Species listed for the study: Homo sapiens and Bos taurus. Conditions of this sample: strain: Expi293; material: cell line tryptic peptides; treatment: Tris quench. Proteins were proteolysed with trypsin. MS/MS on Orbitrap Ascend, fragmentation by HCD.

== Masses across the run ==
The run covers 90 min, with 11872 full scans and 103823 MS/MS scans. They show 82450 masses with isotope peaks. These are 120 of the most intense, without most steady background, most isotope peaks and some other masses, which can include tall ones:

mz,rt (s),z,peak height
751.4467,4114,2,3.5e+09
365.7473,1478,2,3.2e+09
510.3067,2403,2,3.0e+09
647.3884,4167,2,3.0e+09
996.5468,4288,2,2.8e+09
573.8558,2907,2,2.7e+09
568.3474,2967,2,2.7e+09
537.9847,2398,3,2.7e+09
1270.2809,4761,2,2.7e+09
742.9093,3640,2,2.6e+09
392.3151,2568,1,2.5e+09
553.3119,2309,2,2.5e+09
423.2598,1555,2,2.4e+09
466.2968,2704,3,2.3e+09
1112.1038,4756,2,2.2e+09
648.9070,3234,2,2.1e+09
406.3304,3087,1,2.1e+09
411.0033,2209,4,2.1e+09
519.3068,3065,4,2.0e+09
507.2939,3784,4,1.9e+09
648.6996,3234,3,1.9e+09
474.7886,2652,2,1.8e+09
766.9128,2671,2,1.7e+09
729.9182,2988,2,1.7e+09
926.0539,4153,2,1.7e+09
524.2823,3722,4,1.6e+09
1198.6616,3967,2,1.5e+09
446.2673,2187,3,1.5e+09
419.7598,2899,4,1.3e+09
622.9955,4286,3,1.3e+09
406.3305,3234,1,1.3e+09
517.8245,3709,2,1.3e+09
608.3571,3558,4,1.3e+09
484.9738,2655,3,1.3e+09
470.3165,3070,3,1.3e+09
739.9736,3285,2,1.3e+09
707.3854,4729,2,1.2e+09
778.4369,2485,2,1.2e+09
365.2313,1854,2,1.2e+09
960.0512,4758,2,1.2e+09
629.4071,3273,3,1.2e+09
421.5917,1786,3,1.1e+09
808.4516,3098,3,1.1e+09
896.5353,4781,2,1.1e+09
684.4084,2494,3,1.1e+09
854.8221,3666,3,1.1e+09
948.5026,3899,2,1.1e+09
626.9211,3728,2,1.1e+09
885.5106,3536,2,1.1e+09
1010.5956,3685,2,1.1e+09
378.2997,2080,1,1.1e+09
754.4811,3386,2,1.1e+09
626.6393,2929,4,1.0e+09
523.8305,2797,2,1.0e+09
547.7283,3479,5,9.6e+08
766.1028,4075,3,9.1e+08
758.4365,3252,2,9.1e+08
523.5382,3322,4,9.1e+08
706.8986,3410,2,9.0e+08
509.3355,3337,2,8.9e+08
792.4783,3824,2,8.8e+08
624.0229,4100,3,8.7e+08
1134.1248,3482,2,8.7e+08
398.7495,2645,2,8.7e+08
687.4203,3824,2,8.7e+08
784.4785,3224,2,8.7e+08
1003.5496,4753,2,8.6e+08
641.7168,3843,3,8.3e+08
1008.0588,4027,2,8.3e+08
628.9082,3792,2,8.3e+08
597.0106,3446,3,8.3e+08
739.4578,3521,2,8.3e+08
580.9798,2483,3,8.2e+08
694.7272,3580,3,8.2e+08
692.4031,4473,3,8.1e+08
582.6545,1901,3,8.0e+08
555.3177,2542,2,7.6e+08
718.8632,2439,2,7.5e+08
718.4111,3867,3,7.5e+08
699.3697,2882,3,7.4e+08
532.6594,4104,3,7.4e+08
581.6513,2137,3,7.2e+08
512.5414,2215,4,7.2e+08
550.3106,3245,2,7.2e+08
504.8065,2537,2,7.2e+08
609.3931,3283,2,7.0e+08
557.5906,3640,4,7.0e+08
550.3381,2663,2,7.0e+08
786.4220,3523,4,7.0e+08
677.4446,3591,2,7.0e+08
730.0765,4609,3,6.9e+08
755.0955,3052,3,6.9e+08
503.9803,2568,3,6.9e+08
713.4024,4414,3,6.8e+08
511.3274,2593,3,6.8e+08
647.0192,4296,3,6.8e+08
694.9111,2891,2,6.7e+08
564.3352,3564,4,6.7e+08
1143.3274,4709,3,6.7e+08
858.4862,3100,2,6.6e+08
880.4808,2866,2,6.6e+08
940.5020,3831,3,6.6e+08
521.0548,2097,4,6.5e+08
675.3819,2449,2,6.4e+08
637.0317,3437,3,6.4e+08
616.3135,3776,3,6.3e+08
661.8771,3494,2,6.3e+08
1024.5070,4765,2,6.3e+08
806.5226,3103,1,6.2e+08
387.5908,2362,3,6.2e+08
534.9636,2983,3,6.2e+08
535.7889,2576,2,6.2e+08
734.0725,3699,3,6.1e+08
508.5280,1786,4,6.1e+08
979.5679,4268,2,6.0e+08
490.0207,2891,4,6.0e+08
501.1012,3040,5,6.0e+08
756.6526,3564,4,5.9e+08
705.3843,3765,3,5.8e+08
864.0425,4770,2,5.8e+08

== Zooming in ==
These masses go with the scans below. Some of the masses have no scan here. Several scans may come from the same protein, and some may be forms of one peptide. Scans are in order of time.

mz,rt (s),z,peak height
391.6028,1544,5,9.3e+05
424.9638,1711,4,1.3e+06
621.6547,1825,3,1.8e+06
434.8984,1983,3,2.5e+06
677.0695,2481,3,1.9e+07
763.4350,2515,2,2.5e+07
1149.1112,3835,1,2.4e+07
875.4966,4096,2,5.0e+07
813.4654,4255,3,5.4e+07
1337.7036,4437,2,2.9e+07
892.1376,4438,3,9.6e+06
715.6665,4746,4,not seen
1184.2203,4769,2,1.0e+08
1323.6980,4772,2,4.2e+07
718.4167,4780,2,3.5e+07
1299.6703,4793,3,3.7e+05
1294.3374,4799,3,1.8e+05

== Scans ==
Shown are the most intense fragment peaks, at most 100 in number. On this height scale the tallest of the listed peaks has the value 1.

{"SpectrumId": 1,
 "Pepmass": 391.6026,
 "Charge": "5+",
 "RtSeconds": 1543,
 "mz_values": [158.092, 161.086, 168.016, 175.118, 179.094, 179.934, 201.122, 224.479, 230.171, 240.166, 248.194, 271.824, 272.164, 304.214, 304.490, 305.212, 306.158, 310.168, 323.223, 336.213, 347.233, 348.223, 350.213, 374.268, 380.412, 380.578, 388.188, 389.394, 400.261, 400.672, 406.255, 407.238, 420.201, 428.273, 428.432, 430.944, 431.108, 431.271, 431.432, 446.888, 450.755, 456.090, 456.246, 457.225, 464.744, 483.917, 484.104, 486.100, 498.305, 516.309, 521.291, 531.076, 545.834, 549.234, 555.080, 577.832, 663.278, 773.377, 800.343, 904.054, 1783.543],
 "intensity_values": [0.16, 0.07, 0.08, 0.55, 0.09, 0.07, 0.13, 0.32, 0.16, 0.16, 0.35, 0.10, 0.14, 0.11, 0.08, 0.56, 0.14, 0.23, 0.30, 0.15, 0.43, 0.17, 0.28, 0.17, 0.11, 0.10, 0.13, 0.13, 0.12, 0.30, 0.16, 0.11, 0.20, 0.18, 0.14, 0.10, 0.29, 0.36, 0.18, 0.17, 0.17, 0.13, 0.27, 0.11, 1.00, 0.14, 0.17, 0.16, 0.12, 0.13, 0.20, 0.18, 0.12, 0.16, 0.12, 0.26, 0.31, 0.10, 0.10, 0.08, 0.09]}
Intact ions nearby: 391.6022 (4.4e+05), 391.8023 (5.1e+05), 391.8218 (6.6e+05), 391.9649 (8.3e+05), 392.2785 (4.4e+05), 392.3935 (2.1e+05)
Peak identities: 158.092 y1-NH3, 175.118 y1, 271.824 b4+++, 305.212 tag ion, 306.158 y2, 310.168 b5+++, 350.213 b3++, 400.672 y6++, 407.238 b4++, 420.201 y3, 456.246 internal NDII, 457.225 y7++, 464.744 b5++, 521.291 b6++, 549.234 y4, 577.832 b7++, 663.278 y5, 800.343 y6
Likeliest peptide: (+304.21)-RTHNDIIHNENMR
Match confidence: 99%
Other possibilities: -
From: Ezrin (EZR, P15311)

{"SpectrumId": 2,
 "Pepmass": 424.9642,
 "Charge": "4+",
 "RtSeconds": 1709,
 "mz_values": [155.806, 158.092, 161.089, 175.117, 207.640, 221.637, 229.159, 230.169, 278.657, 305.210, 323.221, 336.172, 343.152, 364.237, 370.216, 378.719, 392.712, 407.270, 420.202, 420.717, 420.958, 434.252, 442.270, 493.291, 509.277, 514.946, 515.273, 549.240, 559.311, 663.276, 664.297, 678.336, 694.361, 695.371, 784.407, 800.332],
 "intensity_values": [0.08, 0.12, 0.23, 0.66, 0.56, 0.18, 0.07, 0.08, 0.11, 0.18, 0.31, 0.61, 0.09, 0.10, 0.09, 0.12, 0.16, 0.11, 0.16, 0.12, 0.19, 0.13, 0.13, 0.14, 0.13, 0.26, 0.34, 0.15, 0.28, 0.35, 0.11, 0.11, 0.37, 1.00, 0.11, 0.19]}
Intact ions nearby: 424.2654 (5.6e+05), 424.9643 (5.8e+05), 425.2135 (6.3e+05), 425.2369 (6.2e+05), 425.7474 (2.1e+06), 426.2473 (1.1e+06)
Relative to scan 1, the neutral mass is about 257.15 Da lighter. Shared peaks include scan 1's y1, y3, y4, y5 and y6. Moved by the same mass, divided by the ion's charge: scan 1's b3++ to 221.637 (b1++ here), b4++ to 278.657 (b2++ here), b5++ to 336.172 (b3++ here), b6++ to 392.712 (b4++ here).
Peak identities: 158.092 y1-NH3, 175.117 y1, 221.637 b1++, 278.657 b2++, 305.210 tag ion, 336.172 b3++, 392.712 b4++, 420.202 y3, 442.270 b1, 509.277 b6-NH3++, 549.240 y4, 663.276 y5, 784.407 b4, 800.332 y6
Likeliest peptide: (+304.21)-HNDIIHNENMR
Match confidence: 99%
Other possibilities: -
From: Ezrin (EZR, P15311)

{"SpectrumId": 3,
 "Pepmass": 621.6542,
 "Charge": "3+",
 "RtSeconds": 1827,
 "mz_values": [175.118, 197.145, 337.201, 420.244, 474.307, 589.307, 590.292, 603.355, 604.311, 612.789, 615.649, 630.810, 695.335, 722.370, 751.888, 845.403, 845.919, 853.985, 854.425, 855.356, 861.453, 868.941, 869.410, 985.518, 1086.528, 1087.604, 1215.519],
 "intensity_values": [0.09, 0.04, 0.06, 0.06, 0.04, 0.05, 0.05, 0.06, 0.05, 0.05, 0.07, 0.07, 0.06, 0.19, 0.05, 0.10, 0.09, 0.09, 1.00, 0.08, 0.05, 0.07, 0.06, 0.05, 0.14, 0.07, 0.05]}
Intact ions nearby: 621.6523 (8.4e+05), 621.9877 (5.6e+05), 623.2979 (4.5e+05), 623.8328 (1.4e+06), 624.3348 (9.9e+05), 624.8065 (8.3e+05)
Peak identities: 175.118 y1, 420.244 b1, 474.307 y4, 603.355 y5, 615.649 precursor-H2O+++, 630.810 b12++, 695.335 b13++, 722.370 y16++, 751.888 b14++, 861.453 b8, 985.518 y9-NH3
Likeliest peptide: (+304.21)-DAGGGAGAAGRDELVSR
Match confidence: 90%
Other possibilities: -
From: Protein arginine N-methyltransferase 9 (PRMT9, Q6P2P2)

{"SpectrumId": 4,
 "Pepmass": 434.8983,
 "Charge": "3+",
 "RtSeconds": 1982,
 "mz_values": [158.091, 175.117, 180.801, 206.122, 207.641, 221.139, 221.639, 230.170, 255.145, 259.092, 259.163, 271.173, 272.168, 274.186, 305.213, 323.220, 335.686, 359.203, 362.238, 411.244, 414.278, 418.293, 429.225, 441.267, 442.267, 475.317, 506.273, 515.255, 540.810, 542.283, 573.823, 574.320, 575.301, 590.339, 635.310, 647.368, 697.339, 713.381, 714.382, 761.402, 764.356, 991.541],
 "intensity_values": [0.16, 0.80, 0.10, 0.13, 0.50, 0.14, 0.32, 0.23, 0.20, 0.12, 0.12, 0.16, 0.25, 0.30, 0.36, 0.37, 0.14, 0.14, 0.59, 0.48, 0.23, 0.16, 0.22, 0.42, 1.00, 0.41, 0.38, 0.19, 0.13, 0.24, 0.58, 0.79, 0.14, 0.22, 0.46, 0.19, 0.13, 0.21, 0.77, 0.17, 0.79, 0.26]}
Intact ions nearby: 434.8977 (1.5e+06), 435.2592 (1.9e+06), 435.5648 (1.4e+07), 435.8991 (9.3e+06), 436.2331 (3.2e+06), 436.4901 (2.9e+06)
Peak identities: 158.091 y1-NH3, 175.117 y1, 206.122 y3++, 274.186 y2, 305.213 tag ion, 362.238 b1, 411.244 y3, 429.225 precursor-NH3+++, 475.317 b2, 515.255 b7++, 542.283 y4, 590.339 b3, 647.368 b4, 761.402 b5
Likeliest peptide: (+304.21)-GIDGNMHVR
Match confidence: 99%
Other possibilities: -
From: Kinesin-like protein KIF3A (KIF3A, Q9Y496)

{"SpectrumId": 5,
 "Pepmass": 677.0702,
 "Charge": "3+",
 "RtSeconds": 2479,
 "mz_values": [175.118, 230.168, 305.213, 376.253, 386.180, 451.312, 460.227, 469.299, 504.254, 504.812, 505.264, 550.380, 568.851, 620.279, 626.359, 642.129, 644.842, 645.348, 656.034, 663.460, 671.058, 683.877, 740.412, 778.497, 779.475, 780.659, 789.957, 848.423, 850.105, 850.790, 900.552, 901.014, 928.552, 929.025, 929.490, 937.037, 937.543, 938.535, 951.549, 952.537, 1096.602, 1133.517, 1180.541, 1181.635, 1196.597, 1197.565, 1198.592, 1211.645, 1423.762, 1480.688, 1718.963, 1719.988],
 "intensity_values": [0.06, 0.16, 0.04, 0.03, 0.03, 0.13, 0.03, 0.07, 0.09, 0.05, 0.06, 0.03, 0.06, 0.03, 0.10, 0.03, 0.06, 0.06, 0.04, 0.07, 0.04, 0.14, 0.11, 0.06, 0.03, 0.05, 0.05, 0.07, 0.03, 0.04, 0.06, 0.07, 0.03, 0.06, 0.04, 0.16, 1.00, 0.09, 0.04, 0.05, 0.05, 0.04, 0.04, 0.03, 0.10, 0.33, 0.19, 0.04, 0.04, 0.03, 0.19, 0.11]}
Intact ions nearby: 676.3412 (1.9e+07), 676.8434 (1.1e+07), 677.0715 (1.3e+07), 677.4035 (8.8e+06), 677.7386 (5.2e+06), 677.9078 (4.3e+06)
Peak identities: 305.213 tag ion, 376.253 b1, 451.312 y1, 469.299 b3++, 504.812 b4++, 550.380 y2, 568.851 b5++, 626.359 b6++, 663.460 y3, 671.058 precursor-H2O+++, 683.877 b7++, 740.412 b8++, 778.497 y4, 789.957 b9++
Likeliest peptide: (+304.21)-AK(+304.21)EAQDDLVK(+304.21)
Match confidence: 99%
Other possibilities: -
From: Ezrin (EZR, P15311)

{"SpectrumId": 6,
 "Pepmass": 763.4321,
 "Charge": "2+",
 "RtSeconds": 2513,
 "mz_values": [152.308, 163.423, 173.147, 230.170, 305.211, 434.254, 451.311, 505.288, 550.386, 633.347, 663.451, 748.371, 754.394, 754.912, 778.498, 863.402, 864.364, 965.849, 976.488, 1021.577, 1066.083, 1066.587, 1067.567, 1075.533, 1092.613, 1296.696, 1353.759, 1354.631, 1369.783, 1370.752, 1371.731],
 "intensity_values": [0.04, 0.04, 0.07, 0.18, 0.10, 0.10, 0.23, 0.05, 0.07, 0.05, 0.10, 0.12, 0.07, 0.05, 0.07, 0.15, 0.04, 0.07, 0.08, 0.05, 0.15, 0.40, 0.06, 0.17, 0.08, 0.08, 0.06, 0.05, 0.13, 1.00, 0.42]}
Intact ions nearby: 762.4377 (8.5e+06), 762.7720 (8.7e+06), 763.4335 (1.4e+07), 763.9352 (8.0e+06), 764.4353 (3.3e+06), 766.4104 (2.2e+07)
Compared with scan 5, the neutral mass is about 503.34 Da lighter. Shared peaks include that scan's y1, y2 and y4.
Peak identities: 305.211 tag ion, 434.254 b1, 451.311 y1, 505.288 b2, 550.386 y2, 633.347 b3, 748.371 b4, 754.912 precursor-NH3++, 778.498 y4, 863.402 b5, 976.488 b6, 1021.577 y6, 1092.613 y7
Likeliest peptide: (+304.21)-EAQDDLVK(+304.21)
Match confidence: 99%
Other possibilities: -
From: Ezrin (EZR, P15311)

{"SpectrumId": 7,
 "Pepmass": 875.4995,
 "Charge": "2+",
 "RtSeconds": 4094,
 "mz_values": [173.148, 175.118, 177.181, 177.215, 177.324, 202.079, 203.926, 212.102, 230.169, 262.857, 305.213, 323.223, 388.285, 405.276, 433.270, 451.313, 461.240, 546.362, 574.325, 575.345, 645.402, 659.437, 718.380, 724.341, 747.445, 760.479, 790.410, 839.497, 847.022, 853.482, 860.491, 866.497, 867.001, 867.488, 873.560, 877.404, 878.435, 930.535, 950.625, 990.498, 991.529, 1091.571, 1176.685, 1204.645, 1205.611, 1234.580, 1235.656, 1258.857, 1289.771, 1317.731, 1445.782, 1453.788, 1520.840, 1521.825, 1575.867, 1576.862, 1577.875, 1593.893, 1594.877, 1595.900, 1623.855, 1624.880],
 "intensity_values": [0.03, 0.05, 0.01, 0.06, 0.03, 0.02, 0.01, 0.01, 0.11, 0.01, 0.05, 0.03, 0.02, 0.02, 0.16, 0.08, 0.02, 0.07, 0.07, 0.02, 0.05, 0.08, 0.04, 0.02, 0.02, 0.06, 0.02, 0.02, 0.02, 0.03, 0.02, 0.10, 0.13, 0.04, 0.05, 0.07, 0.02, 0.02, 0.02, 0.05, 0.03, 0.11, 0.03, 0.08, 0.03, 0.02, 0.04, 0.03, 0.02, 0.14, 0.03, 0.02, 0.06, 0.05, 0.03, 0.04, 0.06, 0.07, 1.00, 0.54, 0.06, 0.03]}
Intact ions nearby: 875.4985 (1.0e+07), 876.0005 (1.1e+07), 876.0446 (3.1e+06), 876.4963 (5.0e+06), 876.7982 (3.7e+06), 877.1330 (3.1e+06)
Peak identities: 175.118 y1, 305.213 tag ion, 405.276 a1, 433.270 b1, 461.240 y4, 546.362 b2, 574.325 y5, 659.437 b3, 760.479 b4, 790.410 y7, 866.497 precursor-H2O++, 867.001 precursor-NH3++, 873.560 b5, 990.498 y9, 1091.571 y10, 1176.685 b8, 1204.645 y11, 1289.771 b9, 1317.731 y12, 1575.867 b12, 1576.862 b12 13C, 1577.875 b12 13C2
Likeliest peptide: (+304.21)-QLLTLSSELSQAR
Match confidence: 99%
Other possibilities: -
From: Ezrin (EZR, P15311)

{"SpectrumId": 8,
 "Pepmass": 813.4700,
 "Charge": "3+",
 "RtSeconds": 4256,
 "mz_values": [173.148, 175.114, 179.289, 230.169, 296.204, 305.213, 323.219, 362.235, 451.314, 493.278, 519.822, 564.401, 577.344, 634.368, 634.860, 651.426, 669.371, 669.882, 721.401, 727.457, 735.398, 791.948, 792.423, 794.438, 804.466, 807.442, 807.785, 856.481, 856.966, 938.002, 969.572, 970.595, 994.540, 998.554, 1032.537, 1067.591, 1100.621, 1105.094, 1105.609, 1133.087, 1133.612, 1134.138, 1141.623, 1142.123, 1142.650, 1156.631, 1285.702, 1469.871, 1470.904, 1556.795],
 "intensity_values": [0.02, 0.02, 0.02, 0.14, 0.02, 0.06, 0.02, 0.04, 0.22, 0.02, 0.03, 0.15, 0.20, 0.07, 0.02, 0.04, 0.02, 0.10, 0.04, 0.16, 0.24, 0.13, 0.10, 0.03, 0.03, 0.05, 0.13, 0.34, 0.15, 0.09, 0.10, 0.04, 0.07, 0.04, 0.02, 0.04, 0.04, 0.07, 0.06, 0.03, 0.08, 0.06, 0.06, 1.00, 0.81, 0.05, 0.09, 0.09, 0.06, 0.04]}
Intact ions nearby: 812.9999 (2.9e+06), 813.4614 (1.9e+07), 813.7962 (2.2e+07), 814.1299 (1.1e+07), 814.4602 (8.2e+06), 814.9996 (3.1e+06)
Peak identities: 305.213 tag ion, 362.235 b1, 451.314 y1, 493.278 b2, 519.822 b4++, 564.401 y2, 577.344 b5++, 634.368 b6++, 634.860 y8-NH3++, 669.882 b7++, 727.457 y3, 735.398 b8++, 791.948 b9++, 807.785 precursor-NH3+++, 856.481 b10++, 938.002 b11++, 969.572 y5, 994.540 b12++, 1100.621 y6, 1285.702 y8
Likeliest peptide: (+304.21)-GMLK(+304.21)DNAMLEYLK(+304.21)
Match confidence: 90%
Other possibilities: -
From: Ezrin (EZR, P15311)

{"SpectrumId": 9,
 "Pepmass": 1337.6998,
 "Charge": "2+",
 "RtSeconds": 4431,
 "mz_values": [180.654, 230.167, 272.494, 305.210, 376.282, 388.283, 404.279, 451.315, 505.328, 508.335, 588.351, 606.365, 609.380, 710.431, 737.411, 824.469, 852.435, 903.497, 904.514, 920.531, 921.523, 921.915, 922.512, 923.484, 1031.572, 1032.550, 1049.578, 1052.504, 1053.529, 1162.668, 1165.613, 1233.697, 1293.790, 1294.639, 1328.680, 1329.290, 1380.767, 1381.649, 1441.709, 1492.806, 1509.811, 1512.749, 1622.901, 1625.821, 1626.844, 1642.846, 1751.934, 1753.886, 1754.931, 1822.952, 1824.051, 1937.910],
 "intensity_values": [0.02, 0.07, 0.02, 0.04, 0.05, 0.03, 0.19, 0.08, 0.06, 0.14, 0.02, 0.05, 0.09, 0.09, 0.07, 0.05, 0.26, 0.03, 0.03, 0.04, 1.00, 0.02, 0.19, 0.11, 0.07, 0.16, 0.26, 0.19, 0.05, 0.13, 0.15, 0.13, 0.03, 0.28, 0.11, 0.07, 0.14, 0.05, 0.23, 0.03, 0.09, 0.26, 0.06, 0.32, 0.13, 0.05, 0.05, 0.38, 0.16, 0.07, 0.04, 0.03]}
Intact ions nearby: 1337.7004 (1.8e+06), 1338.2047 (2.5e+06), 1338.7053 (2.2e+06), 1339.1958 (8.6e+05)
Peak identities: 305.210 tag ion, 376.282 a1, 404.279 b1, 451.315 y1, 505.328 b2, 508.335 y2, 588.351 b3-H2O, 606.365 b3, 609.380 y3, 710.431 y4, 737.411 b4, 824.469 y5, 852.435 b5, 903.497 y6-H2O, 904.514 y6-NH3, 921.523 y6, 923.484 b6, 1031.572 y7-H2O, 1032.550 y7-NH3, 1049.578 y7, 1052.504 b7, 1162.668 y8, 1165.613 b8, 1233.697 y9, 1294.639 b9, 1328.680 precursor-H2O++, 1380.767 y10, 1441.709 b10, 1492.806 y11-NH3, 1509.811 y11, 1512.749 b11, 1622.901 y12, 1625.821 b12, 1751.934 y13, 1753.886 b13, 1822.952 y14
Likeliest peptide: (+304.21)-VTTMDAELEFAIQPNTTGK(+304.21)
Match confidence: 99%
Other possibilities: -
From: Ezrin (EZR, P15311) (or a close relative)

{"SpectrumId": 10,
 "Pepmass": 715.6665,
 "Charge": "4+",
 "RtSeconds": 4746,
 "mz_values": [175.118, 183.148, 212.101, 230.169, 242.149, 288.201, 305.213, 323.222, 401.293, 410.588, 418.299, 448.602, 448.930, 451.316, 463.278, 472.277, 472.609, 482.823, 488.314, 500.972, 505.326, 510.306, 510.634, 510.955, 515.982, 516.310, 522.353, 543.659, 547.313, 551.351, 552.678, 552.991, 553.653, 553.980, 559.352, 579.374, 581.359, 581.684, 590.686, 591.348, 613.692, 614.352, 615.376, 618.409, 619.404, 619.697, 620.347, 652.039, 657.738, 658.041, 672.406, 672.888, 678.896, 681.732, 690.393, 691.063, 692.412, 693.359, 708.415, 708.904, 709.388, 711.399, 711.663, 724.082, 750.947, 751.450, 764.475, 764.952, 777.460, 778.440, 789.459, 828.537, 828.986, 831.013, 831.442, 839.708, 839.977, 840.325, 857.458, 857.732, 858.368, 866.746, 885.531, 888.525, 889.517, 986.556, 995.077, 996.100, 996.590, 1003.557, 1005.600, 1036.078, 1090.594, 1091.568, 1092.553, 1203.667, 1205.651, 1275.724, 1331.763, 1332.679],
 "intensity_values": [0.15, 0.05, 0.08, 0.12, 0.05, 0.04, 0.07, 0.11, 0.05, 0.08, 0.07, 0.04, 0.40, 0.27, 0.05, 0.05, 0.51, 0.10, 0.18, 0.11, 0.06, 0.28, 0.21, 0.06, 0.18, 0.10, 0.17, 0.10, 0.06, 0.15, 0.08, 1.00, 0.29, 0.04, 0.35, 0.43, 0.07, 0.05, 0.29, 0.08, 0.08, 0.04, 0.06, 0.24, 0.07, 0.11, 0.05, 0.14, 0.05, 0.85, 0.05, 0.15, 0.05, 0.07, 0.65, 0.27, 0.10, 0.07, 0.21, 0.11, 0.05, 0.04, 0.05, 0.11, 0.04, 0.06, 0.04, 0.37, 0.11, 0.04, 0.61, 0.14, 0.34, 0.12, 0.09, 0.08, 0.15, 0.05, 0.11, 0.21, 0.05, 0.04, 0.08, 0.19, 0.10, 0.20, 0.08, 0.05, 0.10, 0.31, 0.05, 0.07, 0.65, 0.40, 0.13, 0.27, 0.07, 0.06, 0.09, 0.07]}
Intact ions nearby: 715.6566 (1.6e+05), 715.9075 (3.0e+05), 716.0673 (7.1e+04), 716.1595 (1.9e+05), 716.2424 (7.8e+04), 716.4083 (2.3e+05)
Peak identities: 175.118 y1, 242.149 internal LQ, 288.201 y2, 305.213 tag ion, 401.293 y3, 410.588 b5+++, 448.930 b6+++, 472.609 b7+++, 482.823 b3++, 488.314 y4, 510.306 b8+++, 551.351 b4++, 552.991 b9+++, 559.352 y5, 590.686 b10+++, 615.376 b5++, 619.697 b11+++, 658.041 b12+++, 672.888 b6++, 690.393 y6, 691.063 b13+++, 708.415 b7++, 711.399 precursor-NH3++++, 724.082 b14+++, 764.952 b8++, 789.459 y7, 828.986 b9++, 885.531 b10++, 888.525 y8, 986.556 b12++, 1003.557 y9, 1036.078 b13++, 1090.594 y10, 1203.667 y11
Likeliest peptide: (+304.21)-K(+304.21)VQHQDALQISDVVMASLLR
Match confidence: 90%
Other possibilities: -
From: Importin subunit beta-1 (KPNB1, Q14974)

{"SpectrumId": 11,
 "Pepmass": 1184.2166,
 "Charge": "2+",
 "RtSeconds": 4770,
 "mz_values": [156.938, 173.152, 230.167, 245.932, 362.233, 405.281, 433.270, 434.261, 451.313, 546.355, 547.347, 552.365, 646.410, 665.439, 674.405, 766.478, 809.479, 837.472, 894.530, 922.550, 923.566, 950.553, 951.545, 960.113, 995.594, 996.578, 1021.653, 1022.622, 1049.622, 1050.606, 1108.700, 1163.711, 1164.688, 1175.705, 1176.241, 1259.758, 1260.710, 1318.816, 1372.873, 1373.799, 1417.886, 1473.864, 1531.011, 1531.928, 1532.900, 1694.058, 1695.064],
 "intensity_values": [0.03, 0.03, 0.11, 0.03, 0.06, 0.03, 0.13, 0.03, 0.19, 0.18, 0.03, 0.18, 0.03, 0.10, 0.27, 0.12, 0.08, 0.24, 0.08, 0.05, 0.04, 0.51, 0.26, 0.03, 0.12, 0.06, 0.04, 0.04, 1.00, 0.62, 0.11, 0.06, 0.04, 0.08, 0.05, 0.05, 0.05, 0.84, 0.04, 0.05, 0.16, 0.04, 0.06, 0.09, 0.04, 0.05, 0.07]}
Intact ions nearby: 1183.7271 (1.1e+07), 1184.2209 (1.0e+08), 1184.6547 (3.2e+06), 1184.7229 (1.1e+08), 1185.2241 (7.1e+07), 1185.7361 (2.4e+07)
Peak identities: 362.233 b1, 405.281 a2, 433.270 b2, 451.313 y1, 546.355 b3, 552.365 y2, 665.439 y3, 674.405 b4, 766.478 y4, 809.479 a5, 837.472 b5, 950.553 b6, 995.594 y6, 1049.622 b7, 1108.700 y7, 1175.705 precursor-NH3++, 1259.758 b9, 1318.816 y9, 1417.886 y10, 1473.864 b11, 1694.058 y12, 1695.064 y12 13C
Likeliest peptide: (+304.21)-GALQYLVPILTQTLTK(+304.21)
Match confidence: 99%
Other possibilities: -
From: Importin subunit beta-1 (KPNB1, Q14974)

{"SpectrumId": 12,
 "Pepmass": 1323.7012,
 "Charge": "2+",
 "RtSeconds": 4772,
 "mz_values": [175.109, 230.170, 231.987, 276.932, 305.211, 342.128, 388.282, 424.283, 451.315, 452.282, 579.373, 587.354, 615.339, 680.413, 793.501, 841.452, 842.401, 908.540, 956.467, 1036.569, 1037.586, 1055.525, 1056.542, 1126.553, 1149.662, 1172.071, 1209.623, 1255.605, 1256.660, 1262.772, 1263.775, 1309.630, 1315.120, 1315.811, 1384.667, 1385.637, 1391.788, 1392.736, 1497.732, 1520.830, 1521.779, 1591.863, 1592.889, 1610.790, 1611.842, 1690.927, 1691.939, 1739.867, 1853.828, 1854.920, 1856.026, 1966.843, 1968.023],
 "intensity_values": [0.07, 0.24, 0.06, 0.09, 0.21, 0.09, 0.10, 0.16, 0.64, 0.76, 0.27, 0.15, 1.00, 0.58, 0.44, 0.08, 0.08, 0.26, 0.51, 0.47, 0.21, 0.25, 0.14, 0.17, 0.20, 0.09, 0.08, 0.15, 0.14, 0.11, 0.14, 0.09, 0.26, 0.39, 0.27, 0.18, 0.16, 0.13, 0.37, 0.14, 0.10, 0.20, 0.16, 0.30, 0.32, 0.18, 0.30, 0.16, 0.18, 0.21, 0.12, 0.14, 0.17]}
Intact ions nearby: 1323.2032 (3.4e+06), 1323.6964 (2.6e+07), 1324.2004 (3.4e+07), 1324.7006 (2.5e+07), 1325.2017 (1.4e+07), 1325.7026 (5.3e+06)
Peak identities: 305.211 tag ion, 342.128 internal PED, 424.283 a1, 451.315 y1, 452.282 b1, 579.373 y2, 587.354 a2, 615.339 b2, 680.413 y3, 793.501 y4, 841.452 b4, 908.540 y5, 956.467 b5, 1036.569 y6, 1055.525 b6, 1126.553 b7, 1149.662 y7, 1255.605 b8, 1262.772 y8, 1263.775 y8 13C, 1384.667 b9, 1391.788 y9, 1497.732 b10, 1520.830 y10, 1591.863 y11, 1610.790 b11, 1690.927 y12, 1691.939 y12 13C
Likeliest peptide: (+304.21)-FYPEDVAEELIQDITQK(+304.21)
Match confidence: 99%
Other possibilities: -
From: Ezrin (EZR, P15311)

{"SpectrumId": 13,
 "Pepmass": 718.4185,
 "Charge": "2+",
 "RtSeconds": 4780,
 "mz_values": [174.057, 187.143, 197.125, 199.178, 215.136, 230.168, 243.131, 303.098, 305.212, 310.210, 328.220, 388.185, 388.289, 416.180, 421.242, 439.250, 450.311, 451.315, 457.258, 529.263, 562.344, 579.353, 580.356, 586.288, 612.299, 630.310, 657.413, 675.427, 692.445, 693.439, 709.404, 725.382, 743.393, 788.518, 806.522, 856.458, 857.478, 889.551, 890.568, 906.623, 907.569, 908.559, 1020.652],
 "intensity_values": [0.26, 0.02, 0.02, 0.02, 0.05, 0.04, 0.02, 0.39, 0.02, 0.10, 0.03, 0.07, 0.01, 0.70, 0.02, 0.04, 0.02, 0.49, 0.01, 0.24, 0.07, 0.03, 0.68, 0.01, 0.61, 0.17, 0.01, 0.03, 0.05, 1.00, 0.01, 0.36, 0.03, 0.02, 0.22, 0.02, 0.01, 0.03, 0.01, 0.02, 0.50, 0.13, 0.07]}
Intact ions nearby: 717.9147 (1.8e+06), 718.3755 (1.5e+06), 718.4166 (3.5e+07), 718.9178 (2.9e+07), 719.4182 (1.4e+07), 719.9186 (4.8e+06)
Peak identities: 174.057 b1, 187.143 internal IT-CO, 197.125 internal IT-H2O, 215.136 internal IT, 243.131 internal EL, 303.098 b2, 305.212 tag ion, 310.210 internal LIT-H2O, 328.220 internal LIT, 388.185 a3, 416.180 b3, 451.315 y1, 457.258 internal ELIT, 529.263 b4, 562.344 y2-H2O, 580.356 y2, 612.299 b5-H2O, 630.310 b5, 675.427 y3-H2O, 693.439 y3, 709.404 precursor-H2O++, 725.382 b6-H2O, 743.393 b6, 788.518 y4-H2O, 806.522 y4, 889.551 y5-H2O, 907.569 y5, 1020.652 y6
Likeliest peptide: (+42.01)-MELITILEK(+304.21)
Match confidence: 99%
Other possibilities: -
From: Importin subunit beta-1 (KPNB1, Q14974)

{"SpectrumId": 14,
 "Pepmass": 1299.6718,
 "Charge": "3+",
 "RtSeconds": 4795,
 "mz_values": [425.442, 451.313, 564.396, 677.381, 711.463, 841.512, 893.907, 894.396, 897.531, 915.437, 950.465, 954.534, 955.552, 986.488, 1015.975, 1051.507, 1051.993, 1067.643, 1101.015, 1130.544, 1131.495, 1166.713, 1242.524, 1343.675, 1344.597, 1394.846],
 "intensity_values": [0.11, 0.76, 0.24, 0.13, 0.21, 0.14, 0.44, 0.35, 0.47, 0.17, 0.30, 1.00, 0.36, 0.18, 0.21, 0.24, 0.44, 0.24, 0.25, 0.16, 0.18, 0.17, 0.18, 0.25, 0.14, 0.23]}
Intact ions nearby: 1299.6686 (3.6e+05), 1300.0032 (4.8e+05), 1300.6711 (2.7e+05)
Peak identities: 451.313 y1, 564.396 y2, 711.463 y3, 897.531 y5, 986.488 b6, 1067.643 y7, 1130.544 b8, 1166.713 y8, 1343.675 b11, 1394.846 y10
Likeliest peptide: (+304.21)-M(+15.99)FQSTAGSGGVQEDALMAVSTLVEVLGGEFLK(+304.21) via the M+1 peak
Match confidence: 90%
Other possibilities: -
From: Importin subunit beta-1 (KPNB1, Q14974)

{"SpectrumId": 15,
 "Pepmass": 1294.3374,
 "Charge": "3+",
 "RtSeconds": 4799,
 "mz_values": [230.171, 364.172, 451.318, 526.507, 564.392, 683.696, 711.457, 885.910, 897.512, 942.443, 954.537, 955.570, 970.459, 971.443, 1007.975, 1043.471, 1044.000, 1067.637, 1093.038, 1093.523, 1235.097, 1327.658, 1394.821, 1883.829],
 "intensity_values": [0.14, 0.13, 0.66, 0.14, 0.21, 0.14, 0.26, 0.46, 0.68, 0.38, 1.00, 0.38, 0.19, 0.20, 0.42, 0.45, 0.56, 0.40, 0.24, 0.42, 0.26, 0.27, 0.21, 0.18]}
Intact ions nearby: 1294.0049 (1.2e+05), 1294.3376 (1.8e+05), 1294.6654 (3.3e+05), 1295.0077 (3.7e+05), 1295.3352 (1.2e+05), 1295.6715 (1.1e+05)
Peak identities: 451.318 y1, 1067.637 y7, 1327.658 b11, 1394.821 y10
Likeliest peptide: (+304.21)-MFQSTAGSGGVQEDALMAVSTLVEVLGGEFLK(+304.21) via the M+1 peak
Match confidence: 60%
Other possibilities: -
From: Importin subunit beta-1 (KPNB1, Q14974), if the peptide is right

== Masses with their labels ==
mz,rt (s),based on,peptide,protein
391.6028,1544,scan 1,(+304.21)-RTHNDIIHNENMR,EZR
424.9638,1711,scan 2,(+304.21)-HNDIIHNENMR,EZR
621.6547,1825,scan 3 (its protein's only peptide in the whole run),(+304.21)-DAGGGAGAAGRDELVSR,PRMT9 (rests on one peptide)
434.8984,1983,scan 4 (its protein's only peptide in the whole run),(+304.21)-GIDGNMHVR,KIF3A (rests on one peptide)
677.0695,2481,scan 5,(+304.21)-AK(+304.21)EAQDDLVK(+304.21),EZR
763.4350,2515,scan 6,(+304.21)-EAQDDLVK(+304.21),EZR
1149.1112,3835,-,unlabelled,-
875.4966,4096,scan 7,(+304.21)-QLLTLSSELSQAR,EZR
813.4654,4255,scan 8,(+304.21)-GMLK(+304.21)DNAMLEYLK(+304.21),EZR
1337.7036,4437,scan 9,(+304.21)-VTTMDAELEFAIQPNTTGK(+304.21),EZR (or a close relative)
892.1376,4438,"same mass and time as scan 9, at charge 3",(+304.21)-VTTMDAELEFAIQPNTTGK(+304.21),EZR (or a close relative)
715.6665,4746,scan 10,(+304.21)-K(+304.21)VQHQDALQISDVVMASLLR,KPNB1
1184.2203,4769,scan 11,(+304.21)-GALQYLVPILTQTLTK(+304.21),KPNB1
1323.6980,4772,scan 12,(+304.21)-FYPEDVAEELIQDITQK(+304.21),EZR
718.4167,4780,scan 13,(+42.01)-MELITILEK(+304.21),KPNB1
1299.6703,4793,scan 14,(+304.21)-M(+15.99)FQSTAGSGGVQEDALMAVSTLVEVLGGEFLK(+304.21) via the M+1 peak,KPNB1
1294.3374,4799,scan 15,(+304.21)-MFQSTAGSGGVQEDALMAVSTLVEVLGGEFLK(+304.21) via the M+1 peak (uncertain),"KPNB1, if the peptide is right"

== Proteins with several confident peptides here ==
- Scans 1, 2, 5, 6, 7, 8, 9 and 12: 8 peptides of Ezrin (EZR, P15311). These scans cover residues 9-27, 84-100, 181-193, 449-458, 530-542 and 547-559 of its 586 residues. 1 of the peptides could also come from a close relative.
- Scans 10, 11, 13 and 14: 4 peptides of Importin subunit beta-1 (KPNB1, Q14974). These scans cover residues 1-9, 317-332 and 594-645 of its 876 residues. Scan 15 may belong here too.